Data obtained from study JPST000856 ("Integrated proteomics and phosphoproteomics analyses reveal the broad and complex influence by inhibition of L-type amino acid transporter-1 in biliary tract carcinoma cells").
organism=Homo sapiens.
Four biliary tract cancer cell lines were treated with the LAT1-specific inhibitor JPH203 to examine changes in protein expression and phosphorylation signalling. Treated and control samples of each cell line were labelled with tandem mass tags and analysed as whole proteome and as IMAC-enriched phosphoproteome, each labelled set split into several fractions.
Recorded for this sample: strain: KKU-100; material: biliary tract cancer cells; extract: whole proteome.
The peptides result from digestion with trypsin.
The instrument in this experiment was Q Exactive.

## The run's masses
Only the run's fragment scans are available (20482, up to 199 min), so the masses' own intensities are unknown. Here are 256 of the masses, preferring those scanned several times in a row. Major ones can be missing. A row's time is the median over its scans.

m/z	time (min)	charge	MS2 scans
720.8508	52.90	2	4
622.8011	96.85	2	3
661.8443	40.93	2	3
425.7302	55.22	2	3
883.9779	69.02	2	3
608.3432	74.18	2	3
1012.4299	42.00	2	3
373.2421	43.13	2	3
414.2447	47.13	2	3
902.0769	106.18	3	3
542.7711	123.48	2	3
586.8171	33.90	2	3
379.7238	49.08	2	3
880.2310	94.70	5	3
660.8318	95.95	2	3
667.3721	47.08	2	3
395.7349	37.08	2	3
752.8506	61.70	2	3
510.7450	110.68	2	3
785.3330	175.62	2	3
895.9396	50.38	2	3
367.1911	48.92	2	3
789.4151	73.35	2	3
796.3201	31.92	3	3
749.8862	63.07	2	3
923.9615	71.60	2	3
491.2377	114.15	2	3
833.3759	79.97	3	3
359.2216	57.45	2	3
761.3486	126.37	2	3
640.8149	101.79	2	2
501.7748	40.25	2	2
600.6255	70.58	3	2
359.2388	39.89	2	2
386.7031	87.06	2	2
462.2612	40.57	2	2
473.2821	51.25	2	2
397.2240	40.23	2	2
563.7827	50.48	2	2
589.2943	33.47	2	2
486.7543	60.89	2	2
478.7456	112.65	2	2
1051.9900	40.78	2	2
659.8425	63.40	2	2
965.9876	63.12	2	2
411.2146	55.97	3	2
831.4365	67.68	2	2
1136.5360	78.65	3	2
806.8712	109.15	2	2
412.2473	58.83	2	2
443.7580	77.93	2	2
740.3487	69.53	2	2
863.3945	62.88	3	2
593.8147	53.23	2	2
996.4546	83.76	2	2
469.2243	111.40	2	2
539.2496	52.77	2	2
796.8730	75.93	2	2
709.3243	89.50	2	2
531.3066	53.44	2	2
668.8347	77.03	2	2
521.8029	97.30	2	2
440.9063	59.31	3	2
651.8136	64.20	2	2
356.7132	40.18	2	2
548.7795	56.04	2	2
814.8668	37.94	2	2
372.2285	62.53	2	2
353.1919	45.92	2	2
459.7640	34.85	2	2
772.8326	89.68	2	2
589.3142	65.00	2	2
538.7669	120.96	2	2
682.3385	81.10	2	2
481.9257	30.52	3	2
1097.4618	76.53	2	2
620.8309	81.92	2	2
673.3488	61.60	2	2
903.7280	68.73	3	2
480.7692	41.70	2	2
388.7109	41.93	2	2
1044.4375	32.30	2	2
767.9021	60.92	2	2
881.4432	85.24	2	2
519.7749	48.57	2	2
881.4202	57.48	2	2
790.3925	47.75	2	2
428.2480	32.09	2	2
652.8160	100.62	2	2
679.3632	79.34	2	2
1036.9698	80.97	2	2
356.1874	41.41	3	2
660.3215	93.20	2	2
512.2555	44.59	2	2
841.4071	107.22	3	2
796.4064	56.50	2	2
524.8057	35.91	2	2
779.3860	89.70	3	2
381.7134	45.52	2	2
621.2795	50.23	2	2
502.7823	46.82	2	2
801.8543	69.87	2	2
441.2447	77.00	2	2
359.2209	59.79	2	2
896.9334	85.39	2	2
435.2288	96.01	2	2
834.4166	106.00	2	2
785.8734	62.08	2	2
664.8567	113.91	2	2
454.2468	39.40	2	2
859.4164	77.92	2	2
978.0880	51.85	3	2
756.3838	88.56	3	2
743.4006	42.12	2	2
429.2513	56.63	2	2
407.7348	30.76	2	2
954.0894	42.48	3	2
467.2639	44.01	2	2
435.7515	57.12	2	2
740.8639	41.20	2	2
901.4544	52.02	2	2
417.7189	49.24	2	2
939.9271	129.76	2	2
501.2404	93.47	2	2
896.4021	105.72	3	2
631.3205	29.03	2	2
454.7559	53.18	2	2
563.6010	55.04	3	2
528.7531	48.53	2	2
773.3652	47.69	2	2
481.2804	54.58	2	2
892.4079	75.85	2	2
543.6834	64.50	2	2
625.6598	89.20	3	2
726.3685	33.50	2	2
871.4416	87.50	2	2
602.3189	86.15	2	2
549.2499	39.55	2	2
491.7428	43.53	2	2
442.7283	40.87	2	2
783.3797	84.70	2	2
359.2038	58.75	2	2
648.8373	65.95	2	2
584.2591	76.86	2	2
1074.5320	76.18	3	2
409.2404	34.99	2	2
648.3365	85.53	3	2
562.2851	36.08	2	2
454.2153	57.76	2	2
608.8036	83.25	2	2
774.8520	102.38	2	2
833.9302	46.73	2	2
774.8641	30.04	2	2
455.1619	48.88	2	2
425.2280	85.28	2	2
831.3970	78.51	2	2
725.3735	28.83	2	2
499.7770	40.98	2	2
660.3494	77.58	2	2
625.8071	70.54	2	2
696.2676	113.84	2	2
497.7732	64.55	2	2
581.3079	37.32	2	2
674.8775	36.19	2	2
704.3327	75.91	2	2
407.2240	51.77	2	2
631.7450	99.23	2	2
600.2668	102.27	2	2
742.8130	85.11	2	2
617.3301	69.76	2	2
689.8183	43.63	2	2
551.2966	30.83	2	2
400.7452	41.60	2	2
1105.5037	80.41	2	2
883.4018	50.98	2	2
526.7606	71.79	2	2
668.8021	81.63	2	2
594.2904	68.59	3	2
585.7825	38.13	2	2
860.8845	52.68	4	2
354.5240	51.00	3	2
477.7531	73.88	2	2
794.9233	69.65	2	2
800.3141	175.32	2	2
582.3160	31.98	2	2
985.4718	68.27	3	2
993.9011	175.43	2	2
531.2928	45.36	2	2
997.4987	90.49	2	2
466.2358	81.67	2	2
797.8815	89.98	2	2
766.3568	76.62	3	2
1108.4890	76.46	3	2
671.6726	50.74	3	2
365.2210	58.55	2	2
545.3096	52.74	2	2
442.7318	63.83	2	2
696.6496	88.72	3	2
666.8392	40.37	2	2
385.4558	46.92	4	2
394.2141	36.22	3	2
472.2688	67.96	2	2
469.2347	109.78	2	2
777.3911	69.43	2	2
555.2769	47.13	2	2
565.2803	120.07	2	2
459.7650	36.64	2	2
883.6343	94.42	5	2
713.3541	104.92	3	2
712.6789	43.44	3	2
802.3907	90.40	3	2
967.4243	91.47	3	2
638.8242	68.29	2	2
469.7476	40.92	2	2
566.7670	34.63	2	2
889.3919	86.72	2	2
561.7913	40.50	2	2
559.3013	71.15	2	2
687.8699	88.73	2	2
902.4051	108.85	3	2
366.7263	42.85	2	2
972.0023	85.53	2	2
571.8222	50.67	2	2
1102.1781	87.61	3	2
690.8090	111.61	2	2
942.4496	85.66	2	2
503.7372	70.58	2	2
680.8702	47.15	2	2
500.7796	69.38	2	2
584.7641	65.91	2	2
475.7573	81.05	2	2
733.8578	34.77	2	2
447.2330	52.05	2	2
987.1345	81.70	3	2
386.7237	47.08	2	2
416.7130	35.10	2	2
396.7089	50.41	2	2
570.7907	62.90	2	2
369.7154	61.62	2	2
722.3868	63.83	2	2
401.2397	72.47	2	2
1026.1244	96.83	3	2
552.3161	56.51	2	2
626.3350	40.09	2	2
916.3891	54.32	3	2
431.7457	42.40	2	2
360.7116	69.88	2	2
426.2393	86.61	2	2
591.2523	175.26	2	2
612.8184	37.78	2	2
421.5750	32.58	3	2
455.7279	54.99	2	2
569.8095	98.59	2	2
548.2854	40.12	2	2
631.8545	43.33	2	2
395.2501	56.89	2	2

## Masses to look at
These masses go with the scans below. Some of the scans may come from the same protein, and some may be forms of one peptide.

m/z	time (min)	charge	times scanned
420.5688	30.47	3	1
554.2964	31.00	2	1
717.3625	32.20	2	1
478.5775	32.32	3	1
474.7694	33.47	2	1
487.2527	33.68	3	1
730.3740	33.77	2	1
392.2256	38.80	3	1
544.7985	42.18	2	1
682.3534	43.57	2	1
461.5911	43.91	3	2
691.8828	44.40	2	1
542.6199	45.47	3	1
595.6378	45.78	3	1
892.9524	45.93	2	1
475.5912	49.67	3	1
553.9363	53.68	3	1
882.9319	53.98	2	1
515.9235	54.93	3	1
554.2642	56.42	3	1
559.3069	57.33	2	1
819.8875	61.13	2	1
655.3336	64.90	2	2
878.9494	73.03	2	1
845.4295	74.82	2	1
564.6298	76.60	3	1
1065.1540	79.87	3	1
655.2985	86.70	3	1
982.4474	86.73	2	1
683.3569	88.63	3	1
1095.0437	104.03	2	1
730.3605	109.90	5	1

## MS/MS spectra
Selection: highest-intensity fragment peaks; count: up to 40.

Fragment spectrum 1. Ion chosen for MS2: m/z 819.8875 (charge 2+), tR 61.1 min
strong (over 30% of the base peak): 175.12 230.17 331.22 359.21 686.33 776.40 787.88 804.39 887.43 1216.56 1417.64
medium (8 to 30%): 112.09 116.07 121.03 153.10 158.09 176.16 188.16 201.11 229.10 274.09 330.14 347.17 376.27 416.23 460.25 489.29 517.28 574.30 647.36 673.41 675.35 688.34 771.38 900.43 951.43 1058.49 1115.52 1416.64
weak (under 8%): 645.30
Rank 1: (tmt)-EGTGTEM(ox)PMIGDR
Chance of being right: 99%
From: Peptidyl-prolyl cis-trans isomerase FKBP4 (FKBP4, Q02790)
Assignments:
m/z 230.17: cleaved tag
m/z 175.12: y1
m/z 787.88: parent-CH4SO^2
m/z 331.22: a1
m/z 804.39: b6
m/z 887.43: b7-CH4SO
m/z 359.21: b1
m/z 776.40: a6
m/z 1216.56: y12-CH4SO
m/z 675.35: b5
m/z 771.38: y7-CH4SO
m/z 688.34: y6
m/z 416.23: b2
m/z 574.30: b4
m/z 517.28: b3
m/z 647.36: a5
m/z 229.10: internal PM
m/z 1115.52: b9-CH4SO
m/z 158.09: y1-NH3
m/z 330.14: y3-NH3
m/z 951.43: b7
m/z 489.29: a3
m/z 1058.49: y10-CH4SO
m/z 112.09: immonium R-NH3
m/z 201.11: internal PM-CO
m/z 460.25: y4
m/z 900.43: y8-CH4SO
m/z 347.17: y3

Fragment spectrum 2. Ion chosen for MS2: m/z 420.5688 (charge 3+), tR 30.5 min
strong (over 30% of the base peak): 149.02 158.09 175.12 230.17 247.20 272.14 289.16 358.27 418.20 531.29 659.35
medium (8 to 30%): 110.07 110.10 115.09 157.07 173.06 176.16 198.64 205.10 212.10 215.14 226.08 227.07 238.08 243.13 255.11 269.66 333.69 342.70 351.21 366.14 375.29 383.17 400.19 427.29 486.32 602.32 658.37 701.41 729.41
Rank 1: (tmt)-KQDGAIENR
Chance of being right: 50%
Alternative assignments: K(tmt)QDGAIENR, probability 45%
From: Plasma membrane calcium-transporting ATPase 1 (ATP2B1, P20020)
Assignments for the first candidate:
m/z 289.16: y2
m/z 418.20: y3
m/z 230.17: cleaved tag
m/z 175.12: y1
m/z 531.29: y4
m/z 358.27: b1
m/z 272.14: y2-NH3
m/z 158.09: y1-NH3
m/z 659.35: y6
m/z 602.32: y5
m/z 486.32: b2
m/z 729.41: b5
m/z 243.13: internal IE
m/z 400.19: y3-H2O
m/z 215.14: internal IE-CO
m/z 701.41: a5
m/z 658.37: b4
m/z 173.06: internal DG

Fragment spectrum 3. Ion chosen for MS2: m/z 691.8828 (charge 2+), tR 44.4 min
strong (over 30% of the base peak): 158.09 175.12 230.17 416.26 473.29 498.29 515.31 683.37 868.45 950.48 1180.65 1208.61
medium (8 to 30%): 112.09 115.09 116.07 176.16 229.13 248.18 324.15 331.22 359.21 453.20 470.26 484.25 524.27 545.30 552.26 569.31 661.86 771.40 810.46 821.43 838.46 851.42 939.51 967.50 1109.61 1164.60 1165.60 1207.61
Rank 1: (tmt)-ERPPEEVAAR
Chance of being right: 99%
From: MICOS complex subunit MIC60 (IMMT, Q16891)
Assignments:
m/z 175.12: y1
m/z 868.45: y8
m/z 230.17: cleaved tag
m/z 683.37: parent-NH3^2
m/z 498.29: b2-NH3
m/z 416.26: y4
m/z 158.09: y1-NH3
m/z 515.31: b2
m/z 950.48: b6-NH3
m/z 484.25: b6^2
m/z 359.21: b1
m/z 967.50: b6
m/z 453.20: internal PPEE
m/z 545.30: y5
m/z 112.09: immonium R-NH3
m/z 821.43: b5-NH3
m/z 331.22: a1
m/z 939.51: a6
m/z 229.13: y2-NH3
m/z 771.40: y7
m/z 552.26: internal PPEEV
m/z 851.42: y8-NH3
m/z 838.46: b5
m/z 324.15: internal PPE
m/z 810.46: a5
m/z 569.31: b8^2

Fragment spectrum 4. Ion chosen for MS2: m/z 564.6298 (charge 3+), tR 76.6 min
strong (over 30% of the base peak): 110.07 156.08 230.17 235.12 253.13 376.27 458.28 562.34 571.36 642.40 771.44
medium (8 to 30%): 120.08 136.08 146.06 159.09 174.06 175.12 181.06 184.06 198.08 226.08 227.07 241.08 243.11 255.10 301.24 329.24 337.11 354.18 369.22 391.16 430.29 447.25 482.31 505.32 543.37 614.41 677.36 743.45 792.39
Rank 1: (tmt)-VELAEEDDGEK(tmt)
Chance of being right: 99%
From: Serine/threonine-protein kinase WNK1 (WNK1, Q9H4A3) (or a close relative)
Assignments:
m/z 376.27: y1
m/z 458.28: b2
m/z 571.36: b3
m/z 230.17: cleaved tag
m/z 642.40: b4
m/z 562.34: y3
m/z 771.44: b5
m/z 329.24: b1
m/z 505.32: y2
m/z 301.24: a1
m/z 543.37: a3
m/z 430.29: a2
m/z 677.36: y4
m/z 614.41: a4
m/z 792.39: y5
m/z 743.45: a5

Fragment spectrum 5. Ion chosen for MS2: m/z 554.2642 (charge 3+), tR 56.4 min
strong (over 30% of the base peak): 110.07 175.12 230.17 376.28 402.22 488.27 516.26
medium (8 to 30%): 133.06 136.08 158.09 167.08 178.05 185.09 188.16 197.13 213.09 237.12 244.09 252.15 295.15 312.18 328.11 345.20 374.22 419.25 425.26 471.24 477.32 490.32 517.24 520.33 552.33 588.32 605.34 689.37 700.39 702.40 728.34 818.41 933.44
Rank 1: (tmt)-DGNPDN(deam)ETYLHR
Chance of being right: 99%
From: ATP-dependent RNA helicase DDX19A (DDX19A, Q9NUU7) (or a close relative)
Assignments:
m/z 516.26: b3
m/z 230.17: cleaved tag
m/z 175.12: y1
m/z 488.27: a3
m/z 110.07: immonium H
m/z 402.22: b2
m/z 136.08: immonium Y
m/z 345.20: b1
m/z 689.37: y5
m/z 213.09: internal PD
m/z 588.32: y4
m/z 425.26: y3
m/z 158.09: y1-NH3
m/z 295.15: y2-NH3
m/z 312.18: y2
m/z 728.34: b5
m/z 185.09: internal PD-CO
m/z 933.44: y7
m/z 818.41: y6
m/z 328.11: internal PDN(deam)
m/z 374.22: a2

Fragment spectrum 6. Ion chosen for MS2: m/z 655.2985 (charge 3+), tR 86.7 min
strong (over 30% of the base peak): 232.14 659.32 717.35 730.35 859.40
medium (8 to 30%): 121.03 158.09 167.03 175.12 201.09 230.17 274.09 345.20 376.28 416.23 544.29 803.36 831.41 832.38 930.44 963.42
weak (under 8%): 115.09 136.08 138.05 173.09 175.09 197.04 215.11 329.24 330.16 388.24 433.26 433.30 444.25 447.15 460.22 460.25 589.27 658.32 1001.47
Rank 1: (tmt)-DAQDAEAAMDGAELDGR
Chance of being right: 99%
From: Serine/arginine-rich splicing factor 8 (SRSF8, Q9BRL6)
Assignments:
m/z 659.32: b4
m/z 232.14: y2
m/z 717.35: y7
m/z 730.35: b5
m/z 859.40: b6
m/z 230.17: cleaved tag
m/z 416.23: b2
m/z 544.29: b3
m/z 832.38: y8
m/z 175.12: y1
m/z 201.09: internal AE
m/z 345.20: b1
m/z 930.44: b7
m/z 158.09: y1-NH3
m/z 831.41: a6
m/z 963.42: y9
m/z 460.25: y4
m/z 215.11: y2-NH3
m/z 1001.47: b8
m/z 173.09: internal AE-CO
m/z 388.24: a2

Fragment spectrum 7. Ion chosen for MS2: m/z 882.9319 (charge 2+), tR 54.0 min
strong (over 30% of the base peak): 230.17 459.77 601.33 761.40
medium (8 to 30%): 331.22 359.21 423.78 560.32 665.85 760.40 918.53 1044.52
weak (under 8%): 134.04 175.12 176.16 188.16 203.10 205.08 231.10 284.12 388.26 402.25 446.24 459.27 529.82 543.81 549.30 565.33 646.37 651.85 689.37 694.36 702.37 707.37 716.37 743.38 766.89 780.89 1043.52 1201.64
Rank 1: (tmt)-ESK(tmt)DPADETEAD
Chance of being right: 99%
From: Stathmin (STMN1, P16949)
Assignments:
m/z 601.33: b7^2
m/z 230.17: cleaved tag
m/z 918.53: b4
m/z 665.85: b8^2
m/z 359.21: b1
m/z 331.22: a1
m/z 560.32: internal SK(tmt)D
m/z 134.04: y1
m/z 716.37: b9^2
m/z 780.89: b10^2
m/z 543.81: b6^2
m/z 446.24: b2
m/z 284.12: internal DPA
m/z 1201.64: b7
m/z 707.37: b9-H2O^2
m/z 205.08: y2

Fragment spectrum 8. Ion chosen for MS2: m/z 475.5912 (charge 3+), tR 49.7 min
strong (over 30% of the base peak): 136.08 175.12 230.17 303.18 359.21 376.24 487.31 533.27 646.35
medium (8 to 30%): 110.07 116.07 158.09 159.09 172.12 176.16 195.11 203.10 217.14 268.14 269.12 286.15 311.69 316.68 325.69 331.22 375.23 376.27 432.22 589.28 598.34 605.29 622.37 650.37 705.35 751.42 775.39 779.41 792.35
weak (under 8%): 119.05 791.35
Rank 1: EK(tmt)YEITEQR
Chance of being right: 99%
From: Large ribosomal subunit protein eL6 (RPL6, Q02878)
Assignments:
m/z 136.08: immonium Y
m/z 533.27: y4
m/z 303.18: y2
m/z 175.12: y1
m/z 487.31: b2
m/z 230.17: cleaved tag
m/z 646.35: y5
m/z 286.15: y2-NH3
m/z 316.68: b3-H2O^2
m/z 158.09: y1-NH3
m/z 775.39: y6
m/z 432.22: y3
m/z 650.37: b3
m/z 779.41: b4
m/z 622.37: a3
m/z 325.69: b3^2
m/z 751.42: a4

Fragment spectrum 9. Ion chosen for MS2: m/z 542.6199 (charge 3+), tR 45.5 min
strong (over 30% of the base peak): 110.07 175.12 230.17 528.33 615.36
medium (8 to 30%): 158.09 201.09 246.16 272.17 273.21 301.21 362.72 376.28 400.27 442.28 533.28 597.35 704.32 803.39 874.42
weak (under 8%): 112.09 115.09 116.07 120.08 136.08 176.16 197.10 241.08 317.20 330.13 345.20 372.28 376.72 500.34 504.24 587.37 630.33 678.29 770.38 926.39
Rank 1: (tmt)-AVQSHAVAEEEAR
Chance of being right: 99%
From: MICOS complex subunit MIC60 (IMMT, Q16891)
Assignments:
m/z 110.07: immonium H
m/z 230.17: cleaved tag
m/z 175.12: y1
m/z 615.36: b4
m/z 528.33: b3
m/z 400.27: b2
m/z 246.16: y2
m/z 301.21: b1
m/z 158.09: y1-NH3
m/z 803.39: y7
m/z 704.32: y6
m/z 597.35: b4-H2O
m/z 874.42: y8
m/z 201.09: internal AE
m/z 273.21: a1
m/z 587.37: a4
m/z 376.72: b5^2
m/z 504.24: y4
m/z 372.28: a2
m/z 500.34: a3
m/z 112.09: immonium R-NH3
m/z 330.13: internal AEE

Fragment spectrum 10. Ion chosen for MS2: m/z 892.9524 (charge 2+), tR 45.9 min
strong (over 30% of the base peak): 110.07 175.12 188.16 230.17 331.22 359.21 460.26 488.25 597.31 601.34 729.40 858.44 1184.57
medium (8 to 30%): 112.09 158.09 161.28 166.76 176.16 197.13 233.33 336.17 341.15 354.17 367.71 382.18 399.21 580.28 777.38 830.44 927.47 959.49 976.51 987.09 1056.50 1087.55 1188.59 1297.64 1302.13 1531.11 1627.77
Rank 1: (tmt)-EEIQETQTPTHSR
Chance of being right: 99%
From: MKI67 FHA domain-interacting nucleolar phosphoprotein (NIFK, Q9BYG3)
Assignments:
m/z 230.17: cleaved tag
m/z 488.25: b2
m/z 359.21: b1
m/z 110.07: immonium H
m/z 460.26: a2
m/z 331.22: a1
m/z 597.31: y5
m/z 601.34: b3
m/z 858.44: b5
m/z 175.12: y1
m/z 729.40: b4
m/z 1184.57: y10
m/z 927.47: y8
m/z 382.18: y3-NH3
m/z 1087.55: b7
m/z 1188.59: b8
m/z 399.21: y3
m/z 1297.64: y11
m/z 1056.50: y9
m/z 580.28: y5-NH3
m/z 830.44: a5
m/z 959.49: b6
m/z 336.17: internal PTH
m/z 158.09: y1-NH3
m/z 112.09: immonium R-NH3

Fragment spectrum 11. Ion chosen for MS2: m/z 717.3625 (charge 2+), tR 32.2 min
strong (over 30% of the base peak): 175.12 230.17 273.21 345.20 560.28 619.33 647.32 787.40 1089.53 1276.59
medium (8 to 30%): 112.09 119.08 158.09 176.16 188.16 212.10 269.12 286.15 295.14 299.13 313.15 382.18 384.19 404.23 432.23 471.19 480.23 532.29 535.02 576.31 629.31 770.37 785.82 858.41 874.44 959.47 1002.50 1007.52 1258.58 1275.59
Rank 1: (tmt)-DSQSPNTATQR
Chance of being right: 99%
From: Transportin-2 (TNPO2, O14787)
Assignments:
m/z 647.32: b4
m/z 175.12: y1
m/z 1089.53: y10
m/z 345.20: b1
m/z 560.28: b3
m/z 230.17: cleaved tag
m/z 787.40: y7
m/z 619.33: a4
m/z 432.23: b2
m/z 212.10: internal PN
m/z 629.31: b4-H2O
m/z 858.41: b6
m/z 532.29: a3
m/z 286.15: y2-NH3
m/z 313.15: internal QSP
m/z 874.44: y8
m/z 1002.50: y9
m/z 959.47: b7
m/z 158.09: y1-NH3
m/z 576.31: y5
m/z 112.09: immonium R-NH3
m/z 299.13: internal SPN
m/z 295.14: internal QSP-H2O
m/z 384.19: internal PNTA
m/z 770.37: y7-NH3

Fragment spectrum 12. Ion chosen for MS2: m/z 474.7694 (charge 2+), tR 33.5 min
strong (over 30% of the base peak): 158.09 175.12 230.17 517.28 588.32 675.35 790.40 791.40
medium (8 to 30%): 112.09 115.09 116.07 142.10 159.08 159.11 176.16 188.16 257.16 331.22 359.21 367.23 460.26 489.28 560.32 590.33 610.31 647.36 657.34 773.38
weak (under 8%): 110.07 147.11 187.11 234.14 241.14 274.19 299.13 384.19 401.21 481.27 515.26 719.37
Rank 1: (tmt)-ETGASVR
Chance of being right: 99%
From: Nuclear valosin-containing protein-like (NVL, O15381)
Assignments:
m/z 175.12: y1
m/z 230.17: cleaved tag
m/z 675.35: b5
m/z 588.32: b4
m/z 517.28: b3
m/z 158.09: y1-NH3
m/z 590.33: y6
m/z 647.36: a5
m/z 359.21: b1
m/z 657.34: b5-H2O
m/z 560.32: a4
m/z 331.22: a1
m/z 112.09: immonium R-NH3
m/z 159.11: internal SV-CO
m/z 489.28: y5
m/z 460.26: b2
m/z 257.16: y2-NH3
m/z 159.08: internal TG
m/z 274.19: y2
m/z 187.11: internal SV

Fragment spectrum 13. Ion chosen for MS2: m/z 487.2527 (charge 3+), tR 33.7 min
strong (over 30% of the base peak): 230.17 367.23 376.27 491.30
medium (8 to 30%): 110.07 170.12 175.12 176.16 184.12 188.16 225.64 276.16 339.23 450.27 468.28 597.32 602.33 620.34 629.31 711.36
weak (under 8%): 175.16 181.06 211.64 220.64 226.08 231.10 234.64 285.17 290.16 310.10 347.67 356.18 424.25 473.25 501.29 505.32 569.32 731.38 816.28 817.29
Rank 1: (tmt)-HTENEEDK(tmt)
Chance of being right: 99%
From: Bifunctional coenzyme A synthase (COASY, Q13057)
Assignments:
m/z 230.17: cleaved tag
m/z 376.27: y1
m/z 367.23: b1
m/z 491.30: y2
m/z 339.23: a1
m/z 620.34: y3
m/z 184.12: b1^2
m/z 110.07: immonium H
m/z 225.64: b2-H2O^2
m/z 468.28: b2
m/z 597.32: b3
m/z 711.36: b4
m/z 602.33: y3-H2O
m/z 450.27: b2-H2O
m/z 234.64: b2^2
m/z 356.18: b4^2
m/z 731.38: y4-H2O
m/z 569.32: a3
m/z 347.67: b4-NH3^2
m/z 231.10: internal TE
m/z 290.16: b3-H2O^2

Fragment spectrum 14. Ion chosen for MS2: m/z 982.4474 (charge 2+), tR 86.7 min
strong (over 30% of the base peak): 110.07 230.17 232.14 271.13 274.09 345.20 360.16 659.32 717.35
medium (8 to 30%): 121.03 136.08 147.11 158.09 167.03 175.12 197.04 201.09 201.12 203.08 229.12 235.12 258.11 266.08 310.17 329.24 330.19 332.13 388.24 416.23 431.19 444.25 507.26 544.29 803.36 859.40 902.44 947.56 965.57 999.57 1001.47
Same neutral mass as scan 6, at another charge and at about the same time. Shared peaks include scan 6's b2, b3, b4, b6, b8, y1, y2 and y7.
Rank 1: (tmt)-DAQDAEAAMDGAELDGR
Chance of being right: 99%
From: Serine/arginine-rich splicing factor 8 (SRSF8, Q9BRL6)
Assignments:
m/z 232.14: y2
m/z 717.35: y7
m/z 230.17: cleaved tag
m/z 659.32: b4
m/z 345.20: b1
m/z 859.40: b6
m/z 416.23: b2
m/z 158.09: y1-NH3
m/z 175.12: y1
m/z 388.24: a2
m/z 1001.47: b8
m/z 544.29: b3
m/z 258.11: internal GAE

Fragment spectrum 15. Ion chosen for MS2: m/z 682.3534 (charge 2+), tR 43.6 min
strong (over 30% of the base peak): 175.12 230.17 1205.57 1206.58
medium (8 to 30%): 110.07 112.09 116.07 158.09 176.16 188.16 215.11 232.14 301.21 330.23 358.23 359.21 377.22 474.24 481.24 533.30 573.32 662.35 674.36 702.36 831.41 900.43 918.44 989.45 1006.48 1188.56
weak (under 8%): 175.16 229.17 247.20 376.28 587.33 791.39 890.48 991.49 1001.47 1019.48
Rank 1: (tmt)-QNTEESTIGR
Chance of being right: 99%
From: Zinc transporter ZIP10 (SLC39A10, Q9ULF5)
Assignments:
m/z 230.17: cleaved tag
m/z 175.12: y1
m/z 702.36: b4
m/z 533.30: y5
m/z 358.23: b1
m/z 158.09: y1-NH3
m/z 831.41: b5
m/z 573.32: b3
m/z 330.23: a1
m/z 215.11: y2-NH3
m/z 1006.48: y9
m/z 900.43: b6-H2O
m/z 112.09: immonium R-NH3
m/z 989.45: y9-NH3
m/z 918.44: b6
m/z 662.35: y6
m/z 674.36: a4
m/z 232.14: y2
m/z 1019.48: b7
m/z 791.39: y7
m/z 991.49: a7
m/z 1001.47: b7-H2O

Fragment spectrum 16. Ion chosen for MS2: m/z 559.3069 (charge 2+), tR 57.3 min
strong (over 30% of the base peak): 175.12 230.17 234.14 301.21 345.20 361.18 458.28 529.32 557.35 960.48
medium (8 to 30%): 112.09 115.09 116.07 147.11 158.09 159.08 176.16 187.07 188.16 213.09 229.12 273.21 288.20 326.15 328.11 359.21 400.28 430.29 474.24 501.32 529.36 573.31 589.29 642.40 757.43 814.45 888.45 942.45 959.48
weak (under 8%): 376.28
Rank 1: (tmt)-AVEIDGER
Chance of being right: 99%
From: Ras-related protein Rab-33B (RAB33B, Q9H082)
Assignments:
m/z 361.18: y3
m/z 175.12: y1
m/z 230.17: cleaved tag
m/z 529.32: b3
m/z 301.21: b1
m/z 158.09: y1-NH3
m/z 757.43: b5
m/z 400.28: b2
m/z 273.21: a1
m/z 501.32: a3
m/z 642.40: b4
m/z 814.45: b6
m/z 112.09: immonium R-NH3
m/z 589.29: y5

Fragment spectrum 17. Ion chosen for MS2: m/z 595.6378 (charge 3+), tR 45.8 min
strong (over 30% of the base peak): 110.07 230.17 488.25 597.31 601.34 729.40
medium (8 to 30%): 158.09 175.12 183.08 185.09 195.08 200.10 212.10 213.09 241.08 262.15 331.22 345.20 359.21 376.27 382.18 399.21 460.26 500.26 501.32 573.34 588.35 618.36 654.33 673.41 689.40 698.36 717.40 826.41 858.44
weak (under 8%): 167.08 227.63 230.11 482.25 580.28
The same neutral mass as scan 10, at another charge and at about the same time. Recurring here: scan 10's b1, b2, b3, b4, b5, y1, y3 and y5.
Rank 1: (tmt)-EEIQETQTPTHSR
Chance of being right: 99%
From: MKI67 FHA domain-interacting nucleolar phosphoprotein (NIFK, Q9BYG3)
Assignments:
m/z 488.25: b2
m/z 601.34: b3
m/z 597.31: y5
m/z 110.07: immonium H
m/z 230.17: cleaved tag
m/z 729.40: b4
m/z 175.12: y1
m/z 359.21: b1
m/z 262.15: y2
m/z 858.44: b5
m/z 460.26: a2
m/z 573.34: a3
m/z 698.36: y6
m/z 212.10: internal TQ-H2O
m/z 500.26: y4
m/z 331.22: a1
m/z 158.09: y1-NH3
m/z 382.18: y3-NH3
m/z 826.41: y7
m/z 399.21: y3
m/z 580.28: y5-NH3
m/z 230.11: internal TQ

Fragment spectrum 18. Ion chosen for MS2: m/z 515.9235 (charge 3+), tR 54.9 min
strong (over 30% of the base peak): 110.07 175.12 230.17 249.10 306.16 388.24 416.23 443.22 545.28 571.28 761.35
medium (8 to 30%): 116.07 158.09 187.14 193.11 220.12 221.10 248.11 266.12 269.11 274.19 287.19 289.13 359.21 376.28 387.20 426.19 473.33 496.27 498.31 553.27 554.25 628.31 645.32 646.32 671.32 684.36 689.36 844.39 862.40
Rank 1: (tmt)-GEETDTIQHMR
Chance of being right: 99%
From: Carnitine O-palmitoyltransferase 1, liver isoform (CPT1A, P50416)
Assignments:
m/z 761.35: b5
m/z 175.12: y1
m/z 110.07: immonium H
m/z 416.23: b2
m/z 545.28: b3
m/z 571.28: y4
m/z 230.17: cleaved tag
m/z 443.22: y3
m/z 388.24: a2
m/z 306.16: y2
m/z 158.09: y1-NH3
m/z 287.19: b1
m/z 554.25: y4-NH3
m/z 646.32: b4
m/z 426.19: y3-NH3
m/z 628.31: b4-H2O
m/z 862.40: b6
m/z 684.36: y5
m/z 269.11: internal HM
m/z 844.39: b6-H2O
m/z 289.13: y2-NH3
m/z 553.27: y4-H2O
m/z 266.12: internal QH

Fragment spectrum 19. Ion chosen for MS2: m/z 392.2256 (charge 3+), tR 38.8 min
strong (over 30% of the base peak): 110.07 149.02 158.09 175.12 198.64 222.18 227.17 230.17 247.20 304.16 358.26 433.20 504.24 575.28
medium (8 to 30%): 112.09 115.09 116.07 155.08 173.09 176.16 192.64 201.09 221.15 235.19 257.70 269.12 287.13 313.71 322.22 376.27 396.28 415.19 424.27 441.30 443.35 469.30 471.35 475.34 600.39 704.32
Rank 1: K(tmt)LEAAEER
Chance of being right: 65%
Alternative assignments: (tmt)-KLEAAEER, probability 35%
From: Stathmin (STMN1, P16949) (or a close relative)
Assignments for the first candidate:
m/z 175.12: y1
m/z 304.16: y2
m/z 504.24: y4
m/z 230.17: cleaved tag
m/z 575.28: y5
m/z 158.09: y1-NH3
m/z 227.17: b2-H2O^2
m/z 433.20: y3
m/z 287.13: y2-NH3
m/z 600.39: b3
m/z 471.35: b2
m/z 415.19: y3-H2O
m/z 443.35: a2
m/z 112.09: immonium R-NH3
m/z 704.32: y6

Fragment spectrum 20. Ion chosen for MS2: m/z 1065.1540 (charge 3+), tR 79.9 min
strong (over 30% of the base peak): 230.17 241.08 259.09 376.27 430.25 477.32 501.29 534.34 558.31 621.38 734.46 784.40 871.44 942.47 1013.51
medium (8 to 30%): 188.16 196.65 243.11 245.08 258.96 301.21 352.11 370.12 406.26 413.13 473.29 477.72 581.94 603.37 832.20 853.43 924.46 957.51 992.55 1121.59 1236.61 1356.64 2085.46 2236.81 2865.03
Rank 1: (tmt)-AEAGPESAAGGQEEEEGEDEEELSGTK(tmt)
Chance of being right: 99%
From: Zinc finger CCCH-type with G patch domain-containing protein (ZGPAT, Q8N5A5)
Assignments:
m/z 621.38: y4
m/z 534.34: y3
m/z 230.17: cleaved tag
m/z 376.27: y1
m/z 558.31: b4
m/z 430.25: b2
m/z 942.47: b8
m/z 241.08: internal EE-H2O
m/z 501.29: b3
m/z 871.44: b7
m/z 1013.51: b9
m/z 784.40: b6
m/z 734.46: y5
m/z 259.09: internal EE
m/z 477.32: y2
m/z 853.43: b7-H2O
m/z 992.55: y7
m/z 924.46: b8-H2O
m/z 603.37: y4-H2O
m/z 301.21: b1
m/z 243.11: internal GGQ
m/z 1121.59: y8
m/z 473.29: a3
m/z 1236.61: y9
m/z 245.08: internal ED

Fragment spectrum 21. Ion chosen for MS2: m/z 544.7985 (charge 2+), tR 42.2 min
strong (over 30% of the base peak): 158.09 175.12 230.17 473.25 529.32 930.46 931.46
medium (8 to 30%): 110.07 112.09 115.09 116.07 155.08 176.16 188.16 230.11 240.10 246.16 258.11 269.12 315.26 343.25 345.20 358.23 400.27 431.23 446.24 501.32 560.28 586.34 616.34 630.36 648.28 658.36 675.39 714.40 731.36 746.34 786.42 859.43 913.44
Rank 1: (tmt)-LGEEQQR
Chance of being right: 80%
From: Probable E3 ubiquitin-protein ligase IRF2BPL (IRF2BPL, Q9H1B7), if the peptide is right
Assignments:
m/z 230.17: cleaved tag
m/z 175.12: y1
m/z 158.09: y1-NH3
m/z 529.32: b3
m/z 658.36: b4
m/z 746.34: y6
m/z 112.09: immonium R-NH3
m/z 400.27: b2
m/z 343.25: b1
m/z 315.26: a1
m/z 501.32: a3
m/z 431.23: y3
m/z 630.36: a4
m/z 560.28: y4
m/z 786.42: b5

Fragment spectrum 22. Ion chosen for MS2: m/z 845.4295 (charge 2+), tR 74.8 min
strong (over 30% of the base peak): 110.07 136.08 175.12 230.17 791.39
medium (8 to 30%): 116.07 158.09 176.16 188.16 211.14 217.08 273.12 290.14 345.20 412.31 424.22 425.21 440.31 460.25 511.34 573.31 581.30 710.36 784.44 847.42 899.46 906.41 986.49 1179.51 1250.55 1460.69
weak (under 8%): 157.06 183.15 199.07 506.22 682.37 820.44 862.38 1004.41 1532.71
Rank 1: (tmt)-PLAGTDDSVVSEDR
Chance of being right: 99%
From: Zinc transporter ZIP10 (SLC39A10, Q9ULF5)
Assignments:
m/z 230.17: cleaved tag
m/z 175.12: y1
m/z 791.39: y7
m/z 440.31: b2
m/z 290.14: y2
m/z 412.31: a2
m/z 986.49: b8
m/z 906.41: y8
m/z 899.46: b7
m/z 511.34: b3
m/z 217.08: internal TD
m/z 1179.51: y11
m/z 158.09: y1-NH3
m/z 273.12: y2-NH3
m/z 784.44: b6
m/z 1250.55: y12
m/z 199.07: internal TD-H2O
m/z 506.22: y4
m/z 1004.41: y9-NH3

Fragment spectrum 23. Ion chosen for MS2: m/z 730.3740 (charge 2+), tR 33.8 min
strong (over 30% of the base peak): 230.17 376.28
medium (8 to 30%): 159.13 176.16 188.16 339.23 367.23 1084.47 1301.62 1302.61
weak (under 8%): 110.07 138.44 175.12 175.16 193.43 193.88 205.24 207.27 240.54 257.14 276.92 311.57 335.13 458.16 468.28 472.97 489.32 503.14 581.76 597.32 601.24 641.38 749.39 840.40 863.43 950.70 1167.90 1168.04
The same neutral mass as scan 13, in a different charge state and at about the same time. The peaks in common include that scan's b1, b2, b3 and y1.
Rank 1: (tmt)-HTENEEDK(tmt)
Chance of being right: 99%
From: Bifunctional coenzyme A synthase (COASY, Q13057)
Assignments:
m/z 230.17: cleaved tag
m/z 376.28: y1
m/z 367.23: b1
m/z 339.23: a1
m/z 1084.47: b7
m/z 840.40: b5
m/z 110.07: immonium H
m/z 749.39: y4
m/z 597.32: b3
m/z 468.28: b2
m/z 863.43: y5

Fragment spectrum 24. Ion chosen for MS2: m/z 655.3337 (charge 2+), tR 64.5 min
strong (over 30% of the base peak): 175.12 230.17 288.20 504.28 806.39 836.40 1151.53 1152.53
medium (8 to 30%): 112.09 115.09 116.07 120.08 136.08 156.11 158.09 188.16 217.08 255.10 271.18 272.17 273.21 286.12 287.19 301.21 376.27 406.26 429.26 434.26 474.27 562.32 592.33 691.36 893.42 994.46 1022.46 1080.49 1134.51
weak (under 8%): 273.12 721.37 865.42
Rank 1: (tmt)-GFQEDSEIR
Chance of being right: 99%
From: Endoplasmic reticulum transmembrane helix translocase (ATP13A1, Q9HD20)
Assignments:
m/z 175.12: y1
m/z 230.17: cleaved tag
m/z 288.20: y2
m/z 504.28: y4
m/z 806.39: b5
m/z 158.09: y1-NH3
m/z 120.08: immonium F
m/z 562.32: b3
m/z 434.26: b2
m/z 1022.46: b7
m/z 287.19: b1
m/z 893.42: b6
m/z 691.36: b4
m/z 271.18: y2-NH3
m/z 406.26: a2
m/z 112.09: immonium R-NH3
m/z 994.46: a7
m/z 217.08: internal SE
m/z 865.42: a6

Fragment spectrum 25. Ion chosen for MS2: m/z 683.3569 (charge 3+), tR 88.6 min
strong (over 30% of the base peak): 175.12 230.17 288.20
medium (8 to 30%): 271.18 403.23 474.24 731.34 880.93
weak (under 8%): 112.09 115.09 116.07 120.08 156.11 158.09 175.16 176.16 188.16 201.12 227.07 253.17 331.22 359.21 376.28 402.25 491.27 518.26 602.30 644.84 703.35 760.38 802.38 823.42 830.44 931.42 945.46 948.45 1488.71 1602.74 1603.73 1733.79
Rank 1: (tmt)-EDQEAEK(tmt)LEDDIR
Chance of being right: 99%
From: E3 ubiquitin-protein ligase TRIM22 (TRIM22, Q8IYM9)
Assignments:
m/z 288.20: y2
m/z 175.12: y1
m/z 230.17: cleaved tag
m/z 474.24: b2
m/z 731.34: b4
m/z 271.18: y2-NH3
m/z 880.93: b11^2
m/z 403.23: y3
m/z 158.09: y1-NH3
m/z 802.38: b5
m/z 602.30: b3
m/z 359.21: b1
m/z 931.42: b6
m/z 331.22: a1
m/z 703.35: a4
m/z 823.42: b10^2
m/z 644.84: b7^2
m/z 760.38: y6
m/z 518.26: y4
m/z 112.09: immonium R-NH3

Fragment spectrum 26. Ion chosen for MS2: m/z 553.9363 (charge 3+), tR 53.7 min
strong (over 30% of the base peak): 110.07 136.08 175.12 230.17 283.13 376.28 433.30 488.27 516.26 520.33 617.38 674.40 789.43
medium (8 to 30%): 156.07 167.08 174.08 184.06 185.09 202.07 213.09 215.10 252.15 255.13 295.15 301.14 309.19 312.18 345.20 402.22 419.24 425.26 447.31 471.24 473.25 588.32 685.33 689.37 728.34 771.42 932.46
Compared with scan 5, the neutral mass is about 0.98 Da lighter. The peaks in common include scan 5's b2, b3, b5, y1, y2, y3, y4 and y5. Shifted by that mass: that scan's y7 to 932.46.
Rank 1: (tmt)-DGNPDNETYLHR
Chance of being right: 99%
From: ATP-dependent RNA helicase DDX19A (DDX19A, Q9NUU7) (or a close relative)
Assignments:
m/z 516.26: b3
m/z 230.17: cleaved tag
m/z 175.12: y1
m/z 488.27: a3
m/z 110.07: immonium H
m/z 136.08: immonium Y
m/z 402.22: b2
m/z 689.37: y5
m/z 728.34: b5
m/z 345.20: b1
m/z 425.26: y3
m/z 588.32: y4
m/z 312.18: y2
m/z 295.15: y2-NH3
m/z 932.46: y7

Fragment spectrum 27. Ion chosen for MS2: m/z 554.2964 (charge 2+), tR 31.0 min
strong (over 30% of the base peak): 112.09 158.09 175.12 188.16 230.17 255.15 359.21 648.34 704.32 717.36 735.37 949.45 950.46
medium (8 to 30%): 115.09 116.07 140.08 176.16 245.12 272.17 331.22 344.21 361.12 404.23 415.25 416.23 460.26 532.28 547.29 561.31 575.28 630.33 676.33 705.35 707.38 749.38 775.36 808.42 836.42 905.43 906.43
Rank 1: (tmt)-ETTSSTPR
Chance of being right: 99%
From: Nuclear valosin-containing protein-like (NVL, O15381)
Assignments:
m/z 230.17: cleaved tag
m/z 175.12: y1
m/z 255.15: y2-NH3
m/z 158.09: y1-NH3
m/z 648.34: b4
m/z 735.37: b5
m/z 717.36: b5-H2O
m/z 112.09: immonium R-NH3
m/z 359.21: b1
m/z 331.22: a1
m/z 272.17: y2
m/z 561.31: b3
m/z 808.42: a6
m/z 460.26: b2
m/z 749.38: y7
m/z 630.33: b4-H2O
m/z 707.38: a5
m/z 547.29: y5
m/z 836.42: b6

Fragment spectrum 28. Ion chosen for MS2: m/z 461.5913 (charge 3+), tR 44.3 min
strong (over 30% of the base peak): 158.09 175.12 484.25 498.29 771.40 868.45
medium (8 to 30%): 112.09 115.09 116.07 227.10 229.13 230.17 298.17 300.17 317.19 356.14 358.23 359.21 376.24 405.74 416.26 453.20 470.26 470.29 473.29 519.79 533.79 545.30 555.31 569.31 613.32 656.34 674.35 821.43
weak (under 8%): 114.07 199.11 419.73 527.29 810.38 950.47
The same neutral mass as scan 3, in a different charge state and at about the same time. The peaks in common include that scan's b1, b6^2, b8^2, y1, y4, y5, y7 and y8.
Rank 1: (tmt)-ERPPEEVAAR
Chance of being right: 99%
From: MICOS complex subunit MIC60 (IMMT, Q16891)
Assignments:
m/z 498.29: b2-NH3
m/z 175.12: y1
m/z 484.25: b6^2
m/z 868.45: y8
m/z 771.40: y7
m/z 158.09: y1-NH3
m/z 545.30: y5
m/z 416.26: y4
m/z 674.35: y6
m/z 317.19: y3
m/z 112.09: immonium R-NH3
m/z 230.17: cleaved tag
m/z 359.21: b1
m/z 298.17: b3-NH3^2
m/z 656.34: y6-H2O
m/z 229.13: y2-NH3
m/z 569.31: b8^2
m/z 533.79: b7^2
m/z 227.10: internal PE
m/z 453.20: internal PPEE
m/z 356.14: internal PEE
m/z 300.17: y3-NH3
m/z 821.43: b5-NH3
m/z 419.73: b5^2
m/z 527.29: y5-H2O
m/z 199.11: internal PE-CO
m/z 950.47: b6-NH3

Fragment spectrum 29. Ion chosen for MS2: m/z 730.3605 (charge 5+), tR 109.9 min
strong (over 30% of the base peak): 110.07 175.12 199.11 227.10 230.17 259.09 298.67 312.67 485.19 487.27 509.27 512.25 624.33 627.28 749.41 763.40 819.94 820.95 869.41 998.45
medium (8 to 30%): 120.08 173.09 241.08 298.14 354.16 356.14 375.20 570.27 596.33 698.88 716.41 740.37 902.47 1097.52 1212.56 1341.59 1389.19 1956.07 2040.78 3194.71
Rank 1: (tmt)-EAGHGTQK(tmt)EEIPEEELAEDVEEIDHAER
Chance of being right: 99%
From: Plasma membrane calcium-transporting ATPase 1 (ATP2B1, P20020)
Assignments:
m/z 512.25: y4
m/z 110.07: immonium H
m/z 763.40: b10^2
m/z 230.17: cleaved tag
m/z 487.27: b3
m/z 627.28: y5
m/z 227.10: internal PE
m/z 998.45: y8
m/z 259.09: internal EE
m/z 175.12: y1
m/z 199.11: internal PE-CO
m/z 869.41: y7
m/z 624.33: b4
m/z 509.27: b10^3
m/z 819.94: b11^2
m/z 312.67: b4^2
m/z 485.19: internal PEEE
m/z 356.14: internal PEE
m/z 1097.52: y9
m/z 375.20: y3
m/z 596.33: a4
m/z 1212.56: y10
m/z 698.88: b9^2
m/z 1341.59: y11
m/z 740.37: y6
m/z 241.08: internal EE-H2O
m/z 716.41: internal TQK(tmt)E

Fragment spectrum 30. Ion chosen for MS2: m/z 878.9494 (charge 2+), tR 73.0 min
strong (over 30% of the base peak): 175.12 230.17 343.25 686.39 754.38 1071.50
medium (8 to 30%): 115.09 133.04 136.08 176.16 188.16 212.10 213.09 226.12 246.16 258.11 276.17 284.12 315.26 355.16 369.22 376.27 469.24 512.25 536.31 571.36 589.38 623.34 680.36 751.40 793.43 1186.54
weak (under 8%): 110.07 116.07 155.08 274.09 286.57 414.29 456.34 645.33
Rank 1: (tmt)-ILDN(deam)TSEPQPGEAR
Chance of being right: 99%
From: Carnitine O-palmitoyltransferase 1, liver isoform (CPT1A, P50416)
Assignments:
m/z 230.17: cleaved tag
m/z 175.12: y1
m/z 1071.50: y10
m/z 754.38: y7
m/z 686.39: b4
m/z 343.25: b1
m/z 571.36: b3
m/z 246.16: y2
m/z 512.25: y5-NH3
m/z 315.26: a1
m/z 226.12: internal PQ
m/z 1186.54: y11
m/z 355.16: internal EPQ
m/z 284.12: internal PGE
m/z 258.11: internal GEA
m/z 456.34: b2
m/z 155.08: internal PG

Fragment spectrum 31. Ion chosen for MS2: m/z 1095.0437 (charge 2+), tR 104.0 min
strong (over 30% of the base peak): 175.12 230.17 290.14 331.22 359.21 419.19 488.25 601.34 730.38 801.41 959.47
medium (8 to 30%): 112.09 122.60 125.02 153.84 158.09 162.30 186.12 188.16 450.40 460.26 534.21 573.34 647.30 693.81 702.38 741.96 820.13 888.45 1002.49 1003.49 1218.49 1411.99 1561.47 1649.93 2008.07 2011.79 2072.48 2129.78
Rank 1: (tmt)-EEIEASNIDNVVLDEDR
Chance of being right: 99%
From: Transcription elongation factor SPT5 (SUPT5H, O00267)
Assignments:
m/z 488.25: b2
m/z 175.12: y1
m/z 419.19: y3
m/z 730.38: b4
m/z 230.17: cleaved tag
m/z 959.47: y8
m/z 359.21: b1
m/z 801.41: b5
m/z 601.34: b3
m/z 290.14: y2
m/z 331.22: a1
m/z 460.26: a2
m/z 1003.49: b7 isotope
m/z 158.09: y1-NH3
m/z 888.45: b6
m/z 573.34: a3
m/z 1002.49: b7
m/z 647.30: y5
m/z 534.21: y4
m/z 112.09: immonium R-NH3
m/z 702.38: a4

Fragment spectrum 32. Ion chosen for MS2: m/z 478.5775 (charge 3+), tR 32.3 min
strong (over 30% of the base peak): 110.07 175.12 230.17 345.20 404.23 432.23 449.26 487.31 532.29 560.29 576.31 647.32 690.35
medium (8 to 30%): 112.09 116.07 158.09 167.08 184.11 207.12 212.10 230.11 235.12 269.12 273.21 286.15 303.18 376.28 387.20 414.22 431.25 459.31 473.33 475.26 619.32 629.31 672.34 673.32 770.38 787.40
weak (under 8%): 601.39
Same neutral mass as scan 11, in a different charge state and at about the same time. Shared peaks include scan 11's b1, b2, b3, b4, y1, y5 and y7.
Rank 1: (tmt)-DSQSPNTATQR
Chance of being right: 99%
From: Transportin-2 (TNPO2, O14787)
Assignments:
m/z 230.17: cleaved tag
m/z 560.29: b3
m/z 432.23: b2
m/z 175.12: y1
m/z 532.29: a3
m/z 345.20: b1
m/z 404.23: y3
m/z 690.35: y6
m/z 647.32: b4
m/z 576.31: y5
m/z 619.32: a4
m/z 475.26: y4
m/z 212.10: internal PN
m/z 629.31: b4-H2O
m/z 286.15: y2-NH3
m/z 787.40: y7
m/z 673.32: y6-NH3
m/z 672.34: y6-H2O
m/z 158.09: y1-NH3
m/z 387.20: y3-NH3
m/z 184.11: internal PN-CO
m/z 112.09: immonium R-NH3
m/z 414.22: b2-H2O
m/z 303.18: y2
m/z 230.11: internal TQ
m/z 770.38: y7-NH3

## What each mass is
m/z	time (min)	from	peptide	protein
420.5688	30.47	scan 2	(tmt)-KQDGAIENR (site uncertain)	ATP2B1
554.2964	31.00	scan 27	(tmt)-ETTSSTPR	NVL
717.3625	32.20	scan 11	(tmt)-DSQSPNTATQR	TNPO2
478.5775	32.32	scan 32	(tmt)-DSQSPNTATQR	TNPO2
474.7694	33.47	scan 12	(tmt)-ETGASVR	NVL
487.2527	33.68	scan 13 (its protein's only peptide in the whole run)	(tmt)-HTENEEDK(tmt)	COASY (rests on one peptide)
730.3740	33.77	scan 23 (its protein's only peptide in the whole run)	(tmt)-HTENEEDK(tmt)	COASY (rests on one peptide)
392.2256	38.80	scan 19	K(tmt)LEAAEER (site uncertain)	STMN1 (or a close relative)
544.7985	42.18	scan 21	(tmt)-LGEEQQR (uncertain)	IRF2BPL, if the peptide is right
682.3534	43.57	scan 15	(tmt)-QNTEESTIGR	SLC39A10
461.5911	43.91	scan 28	(tmt)-ERPPEEVAAR	IMMT
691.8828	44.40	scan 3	(tmt)-ERPPEEVAAR	IMMT
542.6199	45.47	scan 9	(tmt)-AVQSHAVAEEEAR	IMMT
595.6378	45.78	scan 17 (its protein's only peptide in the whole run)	(tmt)-EEIQETQTPTHSR	NIFK (rests on one peptide)
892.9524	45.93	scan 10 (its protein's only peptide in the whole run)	(tmt)-EEIQETQTPTHSR	NIFK (rests on one peptide)
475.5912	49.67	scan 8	EK(tmt)YEITEQR	RPL6
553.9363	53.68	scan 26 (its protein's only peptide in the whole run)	(tmt)-DGNPDNETYLHR	DDX19A (or a close relative) (rests on one peptide)
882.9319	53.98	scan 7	(tmt)-ESK(tmt)DPADETEAD	STMN1
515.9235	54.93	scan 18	(tmt)-GEETDTIQHMR	CPT1A
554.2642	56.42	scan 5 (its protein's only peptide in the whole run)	(tmt)-DGNPDN(deam)ETYLHR	DDX19A (or a close relative) (rests on one peptide)
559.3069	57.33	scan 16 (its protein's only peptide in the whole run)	(tmt)-AVEIDGER	RAB33B (rests on one peptide)
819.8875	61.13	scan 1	(tmt)-EGTGTEM(ox)PMIGDR	FKBP4
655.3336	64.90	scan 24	(tmt)-GFQEDSEIR	ATP13A1
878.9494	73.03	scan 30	(tmt)-ILDN(deam)TSEPQPGEAR	CPT1A
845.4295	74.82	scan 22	(tmt)-PLAGTDDSVVSEDR	SLC39A10
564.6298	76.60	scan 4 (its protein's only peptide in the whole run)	(tmt)-VELAEEDDGEK(tmt)	WNK1 (or a close relative) (rests on one peptide)
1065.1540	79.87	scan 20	(tmt)-AEAGPESAAGGQEEEEGEDEEELSGTK(tmt)	ZGPAT
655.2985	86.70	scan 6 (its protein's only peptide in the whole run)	(tmt)-DAQDAEAAMDGAELDGR	SRSF8 (rests on one peptide)
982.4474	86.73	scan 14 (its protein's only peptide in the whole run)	(tmt)-DAQDAEAAMDGAELDGR	SRSF8 (rests on one peptide)
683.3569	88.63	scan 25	(tmt)-EDQEAEK(tmt)LEDDIR	TRIM22
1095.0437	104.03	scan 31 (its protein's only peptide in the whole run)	(tmt)-EEIEASNIDNVVLDEDR	SUPT5H (rests on one peptide)
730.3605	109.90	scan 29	(tmt)-EAGHGTQK(tmt)EEIPEEELAEDVEEIDHAER	ATP2B1

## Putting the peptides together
- Scans 2 and 29: 2 peptides of Plasma membrane calcium-transporting ATPase 1 (ATP2B1, P20020). These scans cover residues 312-320 and 1071-1098 of its 1220 residues.
- Scans 3, 9 and 28: 2 peptides of MICOS complex subunit MIC60 (IMMT, Q16891). These scans cover residues 196-205 and 552-564 of its 758 residues.
- Scans 7 and 19: 2 peptides of Stathmin (STMN1, P16949). These scans cover residues 53-60 and 138-149 of its 149 residues. 1 of the peptides could also come from a close relative.
- Scans 12 and 27: 2 peptides of Nuclear valosin-containing protein-like (NVL, O15381). These scans cover residues 145-152 and 694-700 of its 856 residues.
- Scans 15 and 22: 2 peptides of Zinc transporter ZIP10 (SLC39A10, Q9ULF5). These scans cover residues 534-543 and 563-576 of its 831 residues.
- Scans 18 and 30: 2 peptides of Carnitine O-palmitoyltransferase 1, liver isoform (CPT1A, P50416). These scans cover residues 319-329 and 366-379 of its 773 residues.